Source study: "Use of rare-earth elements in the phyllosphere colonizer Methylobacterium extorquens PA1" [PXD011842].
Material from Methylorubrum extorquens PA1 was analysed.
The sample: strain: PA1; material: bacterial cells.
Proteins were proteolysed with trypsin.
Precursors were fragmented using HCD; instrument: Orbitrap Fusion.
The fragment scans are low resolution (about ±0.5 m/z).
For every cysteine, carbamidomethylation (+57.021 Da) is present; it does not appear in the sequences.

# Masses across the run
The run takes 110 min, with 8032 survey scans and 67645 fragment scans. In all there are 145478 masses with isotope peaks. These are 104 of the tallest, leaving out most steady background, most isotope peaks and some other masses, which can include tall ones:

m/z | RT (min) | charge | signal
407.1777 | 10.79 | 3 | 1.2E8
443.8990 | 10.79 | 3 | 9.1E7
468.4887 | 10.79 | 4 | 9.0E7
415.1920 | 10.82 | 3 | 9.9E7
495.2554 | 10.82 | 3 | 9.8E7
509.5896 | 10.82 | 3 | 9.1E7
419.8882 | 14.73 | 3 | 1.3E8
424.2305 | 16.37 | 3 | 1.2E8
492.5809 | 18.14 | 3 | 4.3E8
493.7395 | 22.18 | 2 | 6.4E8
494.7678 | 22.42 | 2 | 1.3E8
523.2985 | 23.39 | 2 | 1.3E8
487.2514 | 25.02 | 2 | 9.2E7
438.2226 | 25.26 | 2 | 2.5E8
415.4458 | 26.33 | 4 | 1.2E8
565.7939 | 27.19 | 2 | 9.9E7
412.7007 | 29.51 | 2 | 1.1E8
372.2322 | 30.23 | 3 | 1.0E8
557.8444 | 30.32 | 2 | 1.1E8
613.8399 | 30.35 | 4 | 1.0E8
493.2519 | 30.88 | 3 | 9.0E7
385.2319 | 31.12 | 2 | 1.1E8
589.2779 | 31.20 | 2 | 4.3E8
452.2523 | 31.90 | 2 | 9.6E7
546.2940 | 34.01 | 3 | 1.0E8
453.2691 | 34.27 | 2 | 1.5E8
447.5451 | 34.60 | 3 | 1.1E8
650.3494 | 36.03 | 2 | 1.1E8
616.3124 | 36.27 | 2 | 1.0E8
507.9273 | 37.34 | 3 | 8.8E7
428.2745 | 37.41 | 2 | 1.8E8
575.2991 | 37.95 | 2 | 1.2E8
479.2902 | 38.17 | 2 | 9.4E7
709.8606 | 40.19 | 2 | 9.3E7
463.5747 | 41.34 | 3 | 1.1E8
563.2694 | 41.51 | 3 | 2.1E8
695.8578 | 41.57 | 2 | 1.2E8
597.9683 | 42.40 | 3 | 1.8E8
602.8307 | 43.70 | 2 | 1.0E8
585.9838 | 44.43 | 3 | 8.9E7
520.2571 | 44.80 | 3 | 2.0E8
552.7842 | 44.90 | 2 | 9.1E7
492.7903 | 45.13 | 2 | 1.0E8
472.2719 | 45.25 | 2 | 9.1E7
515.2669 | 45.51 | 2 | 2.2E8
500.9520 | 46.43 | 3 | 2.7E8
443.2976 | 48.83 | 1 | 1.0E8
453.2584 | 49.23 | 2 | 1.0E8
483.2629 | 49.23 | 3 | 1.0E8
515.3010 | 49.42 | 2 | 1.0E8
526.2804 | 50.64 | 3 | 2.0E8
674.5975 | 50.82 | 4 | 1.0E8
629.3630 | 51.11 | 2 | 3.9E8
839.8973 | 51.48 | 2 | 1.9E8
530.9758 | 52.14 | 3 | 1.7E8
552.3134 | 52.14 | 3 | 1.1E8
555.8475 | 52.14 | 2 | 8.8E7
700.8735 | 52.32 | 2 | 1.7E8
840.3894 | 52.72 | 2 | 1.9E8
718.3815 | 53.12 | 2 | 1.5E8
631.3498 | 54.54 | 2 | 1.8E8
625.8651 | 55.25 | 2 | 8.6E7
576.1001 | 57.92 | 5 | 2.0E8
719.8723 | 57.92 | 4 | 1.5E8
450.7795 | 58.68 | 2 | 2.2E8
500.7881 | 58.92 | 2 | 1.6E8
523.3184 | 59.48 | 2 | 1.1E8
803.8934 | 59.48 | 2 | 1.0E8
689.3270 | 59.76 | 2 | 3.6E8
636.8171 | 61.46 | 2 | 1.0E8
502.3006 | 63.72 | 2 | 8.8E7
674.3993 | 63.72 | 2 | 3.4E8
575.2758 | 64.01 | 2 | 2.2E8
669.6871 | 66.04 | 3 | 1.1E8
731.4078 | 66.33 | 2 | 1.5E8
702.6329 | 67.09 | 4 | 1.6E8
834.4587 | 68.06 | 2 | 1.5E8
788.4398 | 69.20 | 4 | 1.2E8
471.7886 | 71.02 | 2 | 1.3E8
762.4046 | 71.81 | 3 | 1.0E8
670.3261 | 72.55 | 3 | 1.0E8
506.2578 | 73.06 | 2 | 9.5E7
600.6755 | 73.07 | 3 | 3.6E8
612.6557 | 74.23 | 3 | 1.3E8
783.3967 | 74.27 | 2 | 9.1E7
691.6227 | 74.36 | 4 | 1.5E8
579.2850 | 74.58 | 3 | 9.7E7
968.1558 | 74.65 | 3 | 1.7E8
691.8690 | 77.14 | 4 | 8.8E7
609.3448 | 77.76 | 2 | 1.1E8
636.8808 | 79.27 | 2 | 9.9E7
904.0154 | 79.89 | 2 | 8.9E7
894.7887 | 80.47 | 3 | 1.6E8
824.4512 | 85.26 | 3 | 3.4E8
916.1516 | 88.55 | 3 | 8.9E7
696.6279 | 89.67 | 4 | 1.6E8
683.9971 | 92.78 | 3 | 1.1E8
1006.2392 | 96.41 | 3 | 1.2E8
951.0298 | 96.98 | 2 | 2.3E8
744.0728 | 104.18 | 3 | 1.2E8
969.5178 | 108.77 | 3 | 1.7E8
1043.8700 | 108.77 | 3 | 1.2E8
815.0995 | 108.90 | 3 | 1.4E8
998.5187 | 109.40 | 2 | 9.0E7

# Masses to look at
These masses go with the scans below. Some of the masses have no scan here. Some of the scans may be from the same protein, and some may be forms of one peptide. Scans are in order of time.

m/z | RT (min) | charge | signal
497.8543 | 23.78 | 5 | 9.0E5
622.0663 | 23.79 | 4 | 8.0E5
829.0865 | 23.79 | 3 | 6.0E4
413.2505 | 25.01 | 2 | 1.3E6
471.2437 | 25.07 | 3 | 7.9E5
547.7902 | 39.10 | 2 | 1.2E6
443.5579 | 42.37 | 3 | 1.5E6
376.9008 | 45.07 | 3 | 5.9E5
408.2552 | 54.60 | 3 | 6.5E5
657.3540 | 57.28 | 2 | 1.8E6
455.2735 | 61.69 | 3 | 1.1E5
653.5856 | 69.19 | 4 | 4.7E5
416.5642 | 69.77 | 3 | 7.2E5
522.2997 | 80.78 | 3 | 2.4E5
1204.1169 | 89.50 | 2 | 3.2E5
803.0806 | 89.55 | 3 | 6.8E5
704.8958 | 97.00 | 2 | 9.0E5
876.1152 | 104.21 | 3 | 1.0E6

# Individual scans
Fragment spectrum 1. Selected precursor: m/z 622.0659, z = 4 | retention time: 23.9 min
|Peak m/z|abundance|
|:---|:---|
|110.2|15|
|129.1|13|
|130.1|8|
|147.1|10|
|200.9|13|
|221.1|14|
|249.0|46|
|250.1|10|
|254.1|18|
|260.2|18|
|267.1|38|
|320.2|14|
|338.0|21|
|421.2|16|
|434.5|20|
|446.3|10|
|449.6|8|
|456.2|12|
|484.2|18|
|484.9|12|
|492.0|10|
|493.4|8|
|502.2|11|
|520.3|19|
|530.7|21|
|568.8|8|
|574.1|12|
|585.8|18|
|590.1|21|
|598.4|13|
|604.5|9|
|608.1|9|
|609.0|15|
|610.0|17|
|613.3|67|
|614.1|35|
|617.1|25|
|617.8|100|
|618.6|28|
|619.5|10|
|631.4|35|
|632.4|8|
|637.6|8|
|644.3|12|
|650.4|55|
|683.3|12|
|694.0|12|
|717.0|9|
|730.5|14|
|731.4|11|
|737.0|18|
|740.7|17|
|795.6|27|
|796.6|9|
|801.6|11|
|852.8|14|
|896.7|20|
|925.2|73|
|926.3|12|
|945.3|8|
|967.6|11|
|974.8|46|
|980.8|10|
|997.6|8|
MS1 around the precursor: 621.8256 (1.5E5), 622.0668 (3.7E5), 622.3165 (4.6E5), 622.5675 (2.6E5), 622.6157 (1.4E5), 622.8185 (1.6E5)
Matched peaks:
617.8	precursor-18^4
925.2	y19^2
650.4	y20^3
249.0	b2-18
974.8	y20^2
267.1	b2
631.4	y6
795.6	y16^2
896.7	y18^2
520.3	b5-18
260.2	y2
421.2	b4-18
110.2	Imm-H
320.2	b3-18
730.5	y7
129.1	y1-18
446.3	y4
147.1	y1
632.4	y6 iso1
Best hit: EHATVVGSDGGHVGTVDHVGKGEIK (prob. 99%)
Source protein: Uncharacterized protein (BK022_00485, A0A1S1PAS7, Methylorubrum extorquens)

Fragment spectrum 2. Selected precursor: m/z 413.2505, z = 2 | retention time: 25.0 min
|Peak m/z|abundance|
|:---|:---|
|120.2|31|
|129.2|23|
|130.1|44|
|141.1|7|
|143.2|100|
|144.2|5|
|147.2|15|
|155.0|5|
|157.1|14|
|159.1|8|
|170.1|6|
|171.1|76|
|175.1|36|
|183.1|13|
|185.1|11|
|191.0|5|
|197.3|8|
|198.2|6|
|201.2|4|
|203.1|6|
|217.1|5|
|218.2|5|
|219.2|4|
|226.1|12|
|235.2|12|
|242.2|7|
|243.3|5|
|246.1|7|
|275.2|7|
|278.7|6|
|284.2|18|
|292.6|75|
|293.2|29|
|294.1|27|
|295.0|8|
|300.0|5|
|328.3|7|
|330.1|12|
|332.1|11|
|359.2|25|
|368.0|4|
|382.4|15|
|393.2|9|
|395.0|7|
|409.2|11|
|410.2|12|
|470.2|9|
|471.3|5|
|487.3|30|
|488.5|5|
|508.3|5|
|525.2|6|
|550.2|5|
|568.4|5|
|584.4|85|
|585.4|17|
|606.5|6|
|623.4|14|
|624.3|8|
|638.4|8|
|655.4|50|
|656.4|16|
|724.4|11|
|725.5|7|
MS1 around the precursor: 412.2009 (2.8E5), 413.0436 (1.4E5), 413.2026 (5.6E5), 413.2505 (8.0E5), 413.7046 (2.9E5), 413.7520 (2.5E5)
Matched peaks:
143.2	a2
584.4	y5
171.1	b2
292.6	y5^2
655.4	y6
175.1	y1
487.3	y4
359.2	y3
585.4	y5 iso1
656.4	y6 iso1
157.1	y1-18
623.4	a7
470.2	y4-17
638.4	y6-17
328.3	y6^2
242.2	b3
246.1	y2
488.5	y4 iso1
Best hit: AVAPQLAR (prob. 99%)
Source protein: M3 family metallopeptidase (KEC54_01980, A0AAX3WI50, Methylorubrum extorquens)

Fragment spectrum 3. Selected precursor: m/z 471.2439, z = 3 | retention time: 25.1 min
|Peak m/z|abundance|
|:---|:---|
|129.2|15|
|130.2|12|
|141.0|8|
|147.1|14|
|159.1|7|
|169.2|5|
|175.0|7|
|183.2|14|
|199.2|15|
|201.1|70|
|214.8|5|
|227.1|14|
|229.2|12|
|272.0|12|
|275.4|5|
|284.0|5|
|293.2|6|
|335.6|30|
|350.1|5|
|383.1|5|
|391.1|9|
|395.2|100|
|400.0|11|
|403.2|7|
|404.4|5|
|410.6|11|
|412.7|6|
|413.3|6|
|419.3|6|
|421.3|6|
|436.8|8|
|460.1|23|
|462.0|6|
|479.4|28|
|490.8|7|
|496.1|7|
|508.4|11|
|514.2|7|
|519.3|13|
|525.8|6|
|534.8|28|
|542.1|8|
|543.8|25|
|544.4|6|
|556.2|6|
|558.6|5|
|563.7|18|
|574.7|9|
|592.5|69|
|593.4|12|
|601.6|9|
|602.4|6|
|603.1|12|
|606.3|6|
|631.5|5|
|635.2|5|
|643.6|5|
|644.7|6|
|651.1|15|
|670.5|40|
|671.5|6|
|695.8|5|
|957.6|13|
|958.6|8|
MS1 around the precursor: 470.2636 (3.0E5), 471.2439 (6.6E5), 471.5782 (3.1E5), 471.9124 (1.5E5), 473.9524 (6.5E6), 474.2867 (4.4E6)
Matched peaks:
395.2	y12^3
201.1	a2
592.5	y12^2
670.5	y7
335.6	y7^2
534.8	y11-18^2
479.4	y10^2
543.8	y11^2
129.2	y1-18
147.1	y1
957.6	y10
229.2	b2
958.6	y10 iso1
671.5	y7 iso1
Best hit: DLPEGTEPGRGGVK (prob. 90%)
Source protein: a variant or close relative of M3 family metallopeptidase (KEC54_01980, A0AAX3WI50, Methylorubrum extorquens)

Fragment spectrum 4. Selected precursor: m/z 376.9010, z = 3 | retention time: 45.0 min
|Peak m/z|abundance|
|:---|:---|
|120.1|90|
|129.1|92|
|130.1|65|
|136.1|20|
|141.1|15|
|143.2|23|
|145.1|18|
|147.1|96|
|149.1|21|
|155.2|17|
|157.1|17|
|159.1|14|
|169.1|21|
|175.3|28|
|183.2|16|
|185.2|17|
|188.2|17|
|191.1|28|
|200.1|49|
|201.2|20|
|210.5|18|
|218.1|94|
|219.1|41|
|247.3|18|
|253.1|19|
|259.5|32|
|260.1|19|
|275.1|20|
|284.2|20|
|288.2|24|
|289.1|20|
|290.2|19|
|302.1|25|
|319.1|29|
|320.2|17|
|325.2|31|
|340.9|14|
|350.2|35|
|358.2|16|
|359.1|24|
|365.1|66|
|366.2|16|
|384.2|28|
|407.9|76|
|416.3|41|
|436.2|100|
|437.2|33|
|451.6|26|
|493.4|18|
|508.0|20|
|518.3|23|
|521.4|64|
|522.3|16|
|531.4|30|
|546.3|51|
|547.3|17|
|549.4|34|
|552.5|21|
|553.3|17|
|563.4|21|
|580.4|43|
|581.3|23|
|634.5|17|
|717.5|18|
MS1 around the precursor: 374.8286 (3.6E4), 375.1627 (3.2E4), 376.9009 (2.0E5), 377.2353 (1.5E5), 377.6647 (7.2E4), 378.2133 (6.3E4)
Matched peaks:
436.2	y4
147.1	y1
218.1	y2
129.1	y1-18
120.1	Imm-F
365.1	y3
200.1	a2 or y2-18
580.4	b5
549.4	y5
437.2	y4 iso1
325.2	y6^2
384.2	b3
275.1	y5^2
508.0	y9^2
Best hit: NLRPVLAFAK (prob. 99%)
Source protein: AprI/Inh family metalloprotease inhibitor (KEC54_25145, A0AAX3WE25, Methylorubrum extorquens)

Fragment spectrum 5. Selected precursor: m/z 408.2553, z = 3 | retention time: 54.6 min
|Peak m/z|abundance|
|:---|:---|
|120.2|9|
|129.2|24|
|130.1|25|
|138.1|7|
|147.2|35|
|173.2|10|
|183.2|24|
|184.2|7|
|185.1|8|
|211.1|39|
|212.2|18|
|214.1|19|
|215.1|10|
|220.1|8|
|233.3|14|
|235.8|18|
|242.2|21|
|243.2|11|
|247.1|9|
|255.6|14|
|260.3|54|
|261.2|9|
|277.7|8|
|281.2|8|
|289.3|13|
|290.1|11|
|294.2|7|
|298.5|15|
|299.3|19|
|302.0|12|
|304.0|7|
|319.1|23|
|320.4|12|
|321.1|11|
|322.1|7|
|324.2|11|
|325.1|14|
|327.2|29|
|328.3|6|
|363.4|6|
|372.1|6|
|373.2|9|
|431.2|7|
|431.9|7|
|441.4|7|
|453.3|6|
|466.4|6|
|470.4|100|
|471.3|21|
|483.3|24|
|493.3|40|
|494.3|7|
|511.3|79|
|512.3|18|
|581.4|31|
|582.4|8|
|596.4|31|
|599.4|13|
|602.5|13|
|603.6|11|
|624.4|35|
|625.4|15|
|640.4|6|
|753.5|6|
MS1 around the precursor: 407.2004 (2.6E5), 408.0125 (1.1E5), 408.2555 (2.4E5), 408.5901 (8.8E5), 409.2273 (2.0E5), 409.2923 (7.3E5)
Matched peaks:
470.4	y4
511.3	b5
260.3	y2
493.3	b5-18
624.4	b6
147.2	y1
327.2	b3
130.1	y1-17
129.2	y1-18
471.3	y4 iso1
242.2	y2-18
299.3	a3
214.1	b2
235.8	y4^2
512.3	b5 iso1
625.4	b6 iso1
599.4	y5
373.2	y3
453.3	y4-17
753.5	b7
Best hit: GRLPSIEPLLK (prob. 99%)
Source protein: M3 family metallopeptidase (KEC54_01980, A0AAX3WI50, Methylorubrum extorquens)

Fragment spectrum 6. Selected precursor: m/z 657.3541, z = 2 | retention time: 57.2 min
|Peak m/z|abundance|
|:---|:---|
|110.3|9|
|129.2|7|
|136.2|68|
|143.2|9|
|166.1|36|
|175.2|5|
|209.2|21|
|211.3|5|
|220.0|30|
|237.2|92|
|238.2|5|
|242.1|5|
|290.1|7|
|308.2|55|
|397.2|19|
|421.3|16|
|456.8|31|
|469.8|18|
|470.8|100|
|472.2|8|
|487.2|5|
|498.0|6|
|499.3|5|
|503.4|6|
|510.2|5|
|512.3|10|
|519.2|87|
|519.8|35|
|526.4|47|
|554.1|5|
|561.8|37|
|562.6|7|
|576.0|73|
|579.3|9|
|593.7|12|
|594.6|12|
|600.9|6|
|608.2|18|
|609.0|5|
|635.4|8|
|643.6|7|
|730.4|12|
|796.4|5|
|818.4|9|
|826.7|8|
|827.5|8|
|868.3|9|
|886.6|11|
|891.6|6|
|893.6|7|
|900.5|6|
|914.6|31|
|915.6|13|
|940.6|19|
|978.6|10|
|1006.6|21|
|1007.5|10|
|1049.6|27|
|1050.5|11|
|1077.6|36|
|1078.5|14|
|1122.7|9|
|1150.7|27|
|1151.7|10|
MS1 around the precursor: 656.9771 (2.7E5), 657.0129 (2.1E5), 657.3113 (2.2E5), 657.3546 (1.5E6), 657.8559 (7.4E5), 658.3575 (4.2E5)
Matched peaks: no ion series assigned
Best hit: unknown

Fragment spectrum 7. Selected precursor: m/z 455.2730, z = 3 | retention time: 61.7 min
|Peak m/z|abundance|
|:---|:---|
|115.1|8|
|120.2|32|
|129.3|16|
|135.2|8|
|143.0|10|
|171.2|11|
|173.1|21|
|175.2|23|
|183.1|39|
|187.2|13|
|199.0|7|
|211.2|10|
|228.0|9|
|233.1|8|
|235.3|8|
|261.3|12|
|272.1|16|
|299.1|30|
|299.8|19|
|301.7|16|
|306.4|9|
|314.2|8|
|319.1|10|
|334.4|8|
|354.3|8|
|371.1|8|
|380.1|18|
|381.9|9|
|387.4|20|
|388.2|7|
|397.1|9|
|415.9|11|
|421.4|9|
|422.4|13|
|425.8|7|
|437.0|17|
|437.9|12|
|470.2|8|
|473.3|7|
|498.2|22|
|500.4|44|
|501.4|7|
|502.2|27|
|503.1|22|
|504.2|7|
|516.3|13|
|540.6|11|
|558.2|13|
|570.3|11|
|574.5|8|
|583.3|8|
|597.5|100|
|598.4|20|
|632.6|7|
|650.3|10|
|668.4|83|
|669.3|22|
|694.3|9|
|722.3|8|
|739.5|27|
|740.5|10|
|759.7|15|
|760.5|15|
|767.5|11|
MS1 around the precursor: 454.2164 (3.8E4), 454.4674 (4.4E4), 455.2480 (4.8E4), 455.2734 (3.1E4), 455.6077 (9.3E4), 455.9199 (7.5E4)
Matched peaks:
597.5	y5
668.4	b6
500.4	y4
175.2	y1
669.3	b6 iso1
498.2	b4
387.4	y3
598.4	y5 iso1
129.3	a1
767.5	b7
306.4	b5^2
501.4	y4 iso1
388.2	y3 iso1
Best hit: RDPEIGVPLVLR (prob. 99%)
Source protein: AprI/Inh family metalloprotease inhibitor (KEC54_25145, A0AAX3WE25, Methylorubrum extorquens)

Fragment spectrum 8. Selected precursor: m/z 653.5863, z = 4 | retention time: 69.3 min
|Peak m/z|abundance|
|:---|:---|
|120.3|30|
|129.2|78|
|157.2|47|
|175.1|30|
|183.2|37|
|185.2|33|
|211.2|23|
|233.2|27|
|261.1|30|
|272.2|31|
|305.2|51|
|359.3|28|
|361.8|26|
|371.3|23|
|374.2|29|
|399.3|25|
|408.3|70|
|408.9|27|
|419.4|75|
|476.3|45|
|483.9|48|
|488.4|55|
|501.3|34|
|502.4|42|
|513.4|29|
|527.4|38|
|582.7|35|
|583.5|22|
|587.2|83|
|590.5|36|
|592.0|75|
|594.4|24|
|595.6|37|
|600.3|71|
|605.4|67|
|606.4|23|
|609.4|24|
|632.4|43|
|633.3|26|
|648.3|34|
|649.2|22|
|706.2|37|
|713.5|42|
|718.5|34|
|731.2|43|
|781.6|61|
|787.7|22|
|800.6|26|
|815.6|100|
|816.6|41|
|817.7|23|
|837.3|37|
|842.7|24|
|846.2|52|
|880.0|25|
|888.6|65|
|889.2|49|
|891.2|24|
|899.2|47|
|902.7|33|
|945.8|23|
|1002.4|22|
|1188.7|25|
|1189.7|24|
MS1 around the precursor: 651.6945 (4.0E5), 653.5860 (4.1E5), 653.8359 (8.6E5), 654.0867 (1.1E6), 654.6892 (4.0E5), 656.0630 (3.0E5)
Matched peaks:
815.6	y7
129.2	a1
419.4	y3
592.0	b10^2
605.4	y5
305.2	b5^2
483.9	b8^2
157.2	y1-18
899.2	b15^2
476.3	y4
816.6	y7 iso1
527.4	b9^2
837.3	b7
648.3	b11^2
718.5	y6
175.1	y1
361.8	b6^2
1188.7	y10
609.4	b5
842.7	b14^2
211.2	b2-17
606.4	y5 iso1
945.8	y16^2
1002.4	y17^2
Best hit: RAEHDLDESEIKPYLPLEGMIR (prob. 99%)
Source protein: M3 family metallopeptidase (KEC54_01980, A0AAX3WI50, Methylorubrum extorquens)

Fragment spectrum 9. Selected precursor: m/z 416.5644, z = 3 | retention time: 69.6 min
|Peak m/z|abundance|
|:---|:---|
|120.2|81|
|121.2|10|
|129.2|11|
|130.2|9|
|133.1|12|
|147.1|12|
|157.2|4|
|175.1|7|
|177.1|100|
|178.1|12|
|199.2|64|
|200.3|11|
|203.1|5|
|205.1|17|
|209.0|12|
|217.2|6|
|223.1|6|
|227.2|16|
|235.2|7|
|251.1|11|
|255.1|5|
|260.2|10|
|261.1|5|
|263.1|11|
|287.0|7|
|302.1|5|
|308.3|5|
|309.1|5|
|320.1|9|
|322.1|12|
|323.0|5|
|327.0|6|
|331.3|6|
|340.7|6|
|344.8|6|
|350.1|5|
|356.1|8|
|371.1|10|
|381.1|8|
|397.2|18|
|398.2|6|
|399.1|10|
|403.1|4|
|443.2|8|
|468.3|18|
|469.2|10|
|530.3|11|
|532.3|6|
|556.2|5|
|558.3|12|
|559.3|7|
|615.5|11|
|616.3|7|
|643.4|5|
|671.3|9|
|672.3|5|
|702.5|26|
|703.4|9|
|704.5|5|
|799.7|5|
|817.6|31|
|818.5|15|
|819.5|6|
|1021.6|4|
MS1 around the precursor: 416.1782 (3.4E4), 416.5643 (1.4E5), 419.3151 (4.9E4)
Matched peaks:
120.2	Imm-F
199.2	a2 or y3^2
817.6	y7
702.5	y6
468.3	y4
397.2	y3
227.2	b2
818.5	y7 iso1
147.1	y1
129.2	y1-18
615.5	y5
260.2	y2
703.4	y6 iso1
398.2	y3 iso1
1021.6	y9
Best hit: LLGFDSFAHLK (prob. 99%)
Source protein: M3 family metallopeptidase (KEC54_01980, A0AAX3WI50, Methylorubrum extorquens)

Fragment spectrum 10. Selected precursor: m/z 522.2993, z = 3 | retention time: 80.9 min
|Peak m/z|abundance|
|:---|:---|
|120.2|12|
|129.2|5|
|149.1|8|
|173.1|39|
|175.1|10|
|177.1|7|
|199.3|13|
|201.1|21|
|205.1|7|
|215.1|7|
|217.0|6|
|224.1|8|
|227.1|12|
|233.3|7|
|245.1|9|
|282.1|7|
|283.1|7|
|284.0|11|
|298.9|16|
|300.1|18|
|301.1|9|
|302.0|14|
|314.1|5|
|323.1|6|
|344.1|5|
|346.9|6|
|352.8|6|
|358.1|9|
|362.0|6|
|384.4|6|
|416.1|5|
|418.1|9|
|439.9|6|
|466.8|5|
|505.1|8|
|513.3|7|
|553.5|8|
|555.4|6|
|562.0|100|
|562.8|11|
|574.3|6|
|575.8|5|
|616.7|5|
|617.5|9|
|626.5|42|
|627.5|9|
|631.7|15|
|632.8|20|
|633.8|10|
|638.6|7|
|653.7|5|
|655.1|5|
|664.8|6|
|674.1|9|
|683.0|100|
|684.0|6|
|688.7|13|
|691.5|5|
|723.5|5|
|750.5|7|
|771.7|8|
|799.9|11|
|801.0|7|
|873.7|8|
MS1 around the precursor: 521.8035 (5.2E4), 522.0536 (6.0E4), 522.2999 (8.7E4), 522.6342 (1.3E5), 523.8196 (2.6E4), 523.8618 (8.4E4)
Matched peaks:
683.0	y11^2
562.0	y9^2
626.5	y10^2
173.1	a2
201.1	b2
120.2	Imm-F
175.1	y1
418.1	y10^3
674.1	y11-18^2
513.3	y8^2
439.9	y7^2
Best hit: SLIEPFLVFSTRR (prob. 99%)
Source protein: M3 family metallopeptidase (KEC54_01980, A0AAX3WI50, Methylorubrum extorquens)

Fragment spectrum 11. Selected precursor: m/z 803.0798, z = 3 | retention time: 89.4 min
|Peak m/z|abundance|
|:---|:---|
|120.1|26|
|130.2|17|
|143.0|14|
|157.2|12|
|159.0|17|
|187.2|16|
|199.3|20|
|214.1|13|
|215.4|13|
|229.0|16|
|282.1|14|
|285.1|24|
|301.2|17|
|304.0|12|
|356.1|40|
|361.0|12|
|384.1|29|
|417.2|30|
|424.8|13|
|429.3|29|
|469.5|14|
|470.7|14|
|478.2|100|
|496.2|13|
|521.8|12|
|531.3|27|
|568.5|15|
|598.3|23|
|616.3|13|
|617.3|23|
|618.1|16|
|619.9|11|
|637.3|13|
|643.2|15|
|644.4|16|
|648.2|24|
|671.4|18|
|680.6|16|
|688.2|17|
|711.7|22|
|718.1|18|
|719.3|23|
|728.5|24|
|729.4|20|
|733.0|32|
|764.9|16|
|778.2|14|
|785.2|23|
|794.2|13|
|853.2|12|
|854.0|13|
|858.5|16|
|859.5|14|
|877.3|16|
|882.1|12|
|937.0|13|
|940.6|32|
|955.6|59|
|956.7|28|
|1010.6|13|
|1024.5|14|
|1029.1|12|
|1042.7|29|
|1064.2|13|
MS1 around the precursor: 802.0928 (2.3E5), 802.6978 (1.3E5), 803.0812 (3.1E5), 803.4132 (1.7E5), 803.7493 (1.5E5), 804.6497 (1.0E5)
Matched peaks:
478.2	y8^2
955.6	y8
417.2	y3
384.1	b4
1042.7	y9
956.7	y8 iso1
531.3	b5
120.1	Imm-F
285.1	b3
598.3	y5-18
858.5	y7
616.3	y5
157.2	y1-18
304.0	y2
Best hit: VANVFFNLTGSNTSPELQAIER (prob. 90%)
Source protein: M3 family metallopeptidase (KEC54_01980, A0AAX3WI50, Methylorubrum extorquens)

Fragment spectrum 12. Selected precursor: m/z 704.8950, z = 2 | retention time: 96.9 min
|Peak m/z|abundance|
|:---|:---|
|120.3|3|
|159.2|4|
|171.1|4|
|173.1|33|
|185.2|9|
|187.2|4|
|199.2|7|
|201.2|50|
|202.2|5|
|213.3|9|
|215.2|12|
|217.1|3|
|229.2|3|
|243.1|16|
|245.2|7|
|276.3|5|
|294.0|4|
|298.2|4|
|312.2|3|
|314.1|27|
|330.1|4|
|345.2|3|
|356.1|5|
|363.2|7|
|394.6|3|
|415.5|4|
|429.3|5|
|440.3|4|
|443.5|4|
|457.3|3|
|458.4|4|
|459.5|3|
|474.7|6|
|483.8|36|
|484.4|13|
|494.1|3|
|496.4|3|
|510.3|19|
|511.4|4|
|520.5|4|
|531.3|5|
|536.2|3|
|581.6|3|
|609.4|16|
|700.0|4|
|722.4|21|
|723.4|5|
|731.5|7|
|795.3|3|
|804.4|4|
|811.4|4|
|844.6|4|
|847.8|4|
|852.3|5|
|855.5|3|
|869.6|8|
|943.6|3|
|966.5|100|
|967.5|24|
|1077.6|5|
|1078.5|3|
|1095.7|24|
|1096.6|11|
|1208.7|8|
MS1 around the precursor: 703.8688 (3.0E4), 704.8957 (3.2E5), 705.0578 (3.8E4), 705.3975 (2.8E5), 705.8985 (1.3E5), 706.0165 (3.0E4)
Matched peaks:
966.5	y8
201.2	b2
483.8	y8^2
173.1	a2
314.1	b3
967.5	y8 iso1
1095.7	y9
722.4	y6
510.3	y4
609.4	y5
1096.6	y9 iso1
869.6	y7
1208.7	y10
363.2	y3
723.4	y6 iso1
276.3	y2
1077.6	y9-18
511.4	y4 iso1
345.2	y3-18
Best hit: SLIEPFLVFSTR (prob. 99%)
Source protein: M3 family metallopeptidase (KEC54_01980, A0AAX3WI50, Methylorubrum extorquens)

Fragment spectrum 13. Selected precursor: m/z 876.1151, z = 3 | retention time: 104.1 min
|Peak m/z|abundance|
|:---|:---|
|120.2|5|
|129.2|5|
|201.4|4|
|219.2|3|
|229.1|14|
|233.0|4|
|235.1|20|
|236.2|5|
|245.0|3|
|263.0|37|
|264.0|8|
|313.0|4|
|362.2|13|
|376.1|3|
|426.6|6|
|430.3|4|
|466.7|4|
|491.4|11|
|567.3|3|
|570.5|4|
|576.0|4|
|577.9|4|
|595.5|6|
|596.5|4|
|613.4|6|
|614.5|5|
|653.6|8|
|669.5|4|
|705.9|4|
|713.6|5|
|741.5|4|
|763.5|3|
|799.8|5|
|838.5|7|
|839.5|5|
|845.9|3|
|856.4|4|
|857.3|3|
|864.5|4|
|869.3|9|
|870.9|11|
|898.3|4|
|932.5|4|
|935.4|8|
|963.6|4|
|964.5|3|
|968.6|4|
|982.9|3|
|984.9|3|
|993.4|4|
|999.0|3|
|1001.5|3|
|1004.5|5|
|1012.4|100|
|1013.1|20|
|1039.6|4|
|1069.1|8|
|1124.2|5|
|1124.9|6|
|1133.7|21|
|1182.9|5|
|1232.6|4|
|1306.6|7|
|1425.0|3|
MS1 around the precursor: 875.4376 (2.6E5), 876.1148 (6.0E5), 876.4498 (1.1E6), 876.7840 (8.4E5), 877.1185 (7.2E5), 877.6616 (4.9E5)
Matched peaks:
1012.4	y16^2
263.0	b2
235.1	a2
362.2	b3
491.4	b4
869.3	y7
653.6	y10^2
935.4	b15-17^2
613.4	y5
120.2	Imm-F
1182.9	y19^2
741.5	y6
898.3	b8-18
963.6	y15^2
Best hit: DFVELPSQLYEHWLQQPEVLR (prob. 99%)
Source protein: M3 family metallopeptidase (KEC54_01980, A0AAX3WI50, Methylorubrum extorquens)

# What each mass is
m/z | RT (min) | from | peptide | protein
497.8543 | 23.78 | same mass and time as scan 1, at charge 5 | EHATVVGSDGGHVGTVDHVGKGEIK | Uncharacterized protein (A0A1S1PAS7)
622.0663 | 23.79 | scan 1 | EHATVVGSDGGHVGTVDHVGKGEIK | Uncharacterized protein (A0A1S1PAS7)
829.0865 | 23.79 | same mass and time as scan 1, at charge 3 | EHATVVGSDGGHVGTVDHVGKGEIK | Uncharacterized protein (A0A1S1PAS7)
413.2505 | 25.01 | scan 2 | AVAPQLAR | M3 family metallopeptidase (A0AAX3WI50)
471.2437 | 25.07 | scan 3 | DLPEGTEPGRGGVK | a variant or close relative of M3 family metallopeptidase (A0AAX3WI50)
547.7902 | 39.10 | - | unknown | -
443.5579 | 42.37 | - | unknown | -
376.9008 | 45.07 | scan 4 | NLRPVLAFAK | AprI/Inh family metalloprotease inhibitor (A0AAX3WE25)
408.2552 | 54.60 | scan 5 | GRLPSIEPLLK | M3 family metallopeptidase (A0AAX3WI50)
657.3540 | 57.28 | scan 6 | unknown | -
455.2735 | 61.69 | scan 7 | RDPEIGVPLVLR | AprI/Inh family metalloprotease inhibitor (A0AAX3WE25)
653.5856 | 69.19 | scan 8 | RAEHDLDESEIKPYLPLEGMIR | M3 family metallopeptidase (A0AAX3WI50)
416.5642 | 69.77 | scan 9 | LLGFDSFAHLK | M3 family metallopeptidase (A0AAX3WI50)
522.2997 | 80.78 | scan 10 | SLIEPFLVFSTRR | M3 family metallopeptidase (A0AAX3WI50)
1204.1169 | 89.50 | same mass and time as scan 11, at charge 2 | VANVFFNLTGSNTSPELQAIER | M3 family metallopeptidase (A0AAX3WI50)
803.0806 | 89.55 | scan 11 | VANVFFNLTGSNTSPELQAIER | M3 family metallopeptidase (A0AAX3WI50)
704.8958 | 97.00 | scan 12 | SLIEPFLVFSTR | M3 family metallopeptidase (A0AAX3WI50)
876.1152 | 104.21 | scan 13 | DFVELPSQLYEHWLQQPEVLR | M3 family metallopeptidase (A0AAX3WI50)

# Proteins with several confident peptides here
- Scans 2, 3, 5, 8, 9, 10, 11, 12 and 13: 9 peptides of M3 family metallopeptidase (KEC54_01980, A0AAX3WI50, Methylorubrum extorquens) or of its close relatives.
- Scans 4 and 7: 2 peptides of AprI/Inh family metalloprotease inhibitor (KEC54_25145, A0AAX3WE25, Methylorubrum extorquens). These scans cover residues 135-144 and 288-299 of its 303 residues.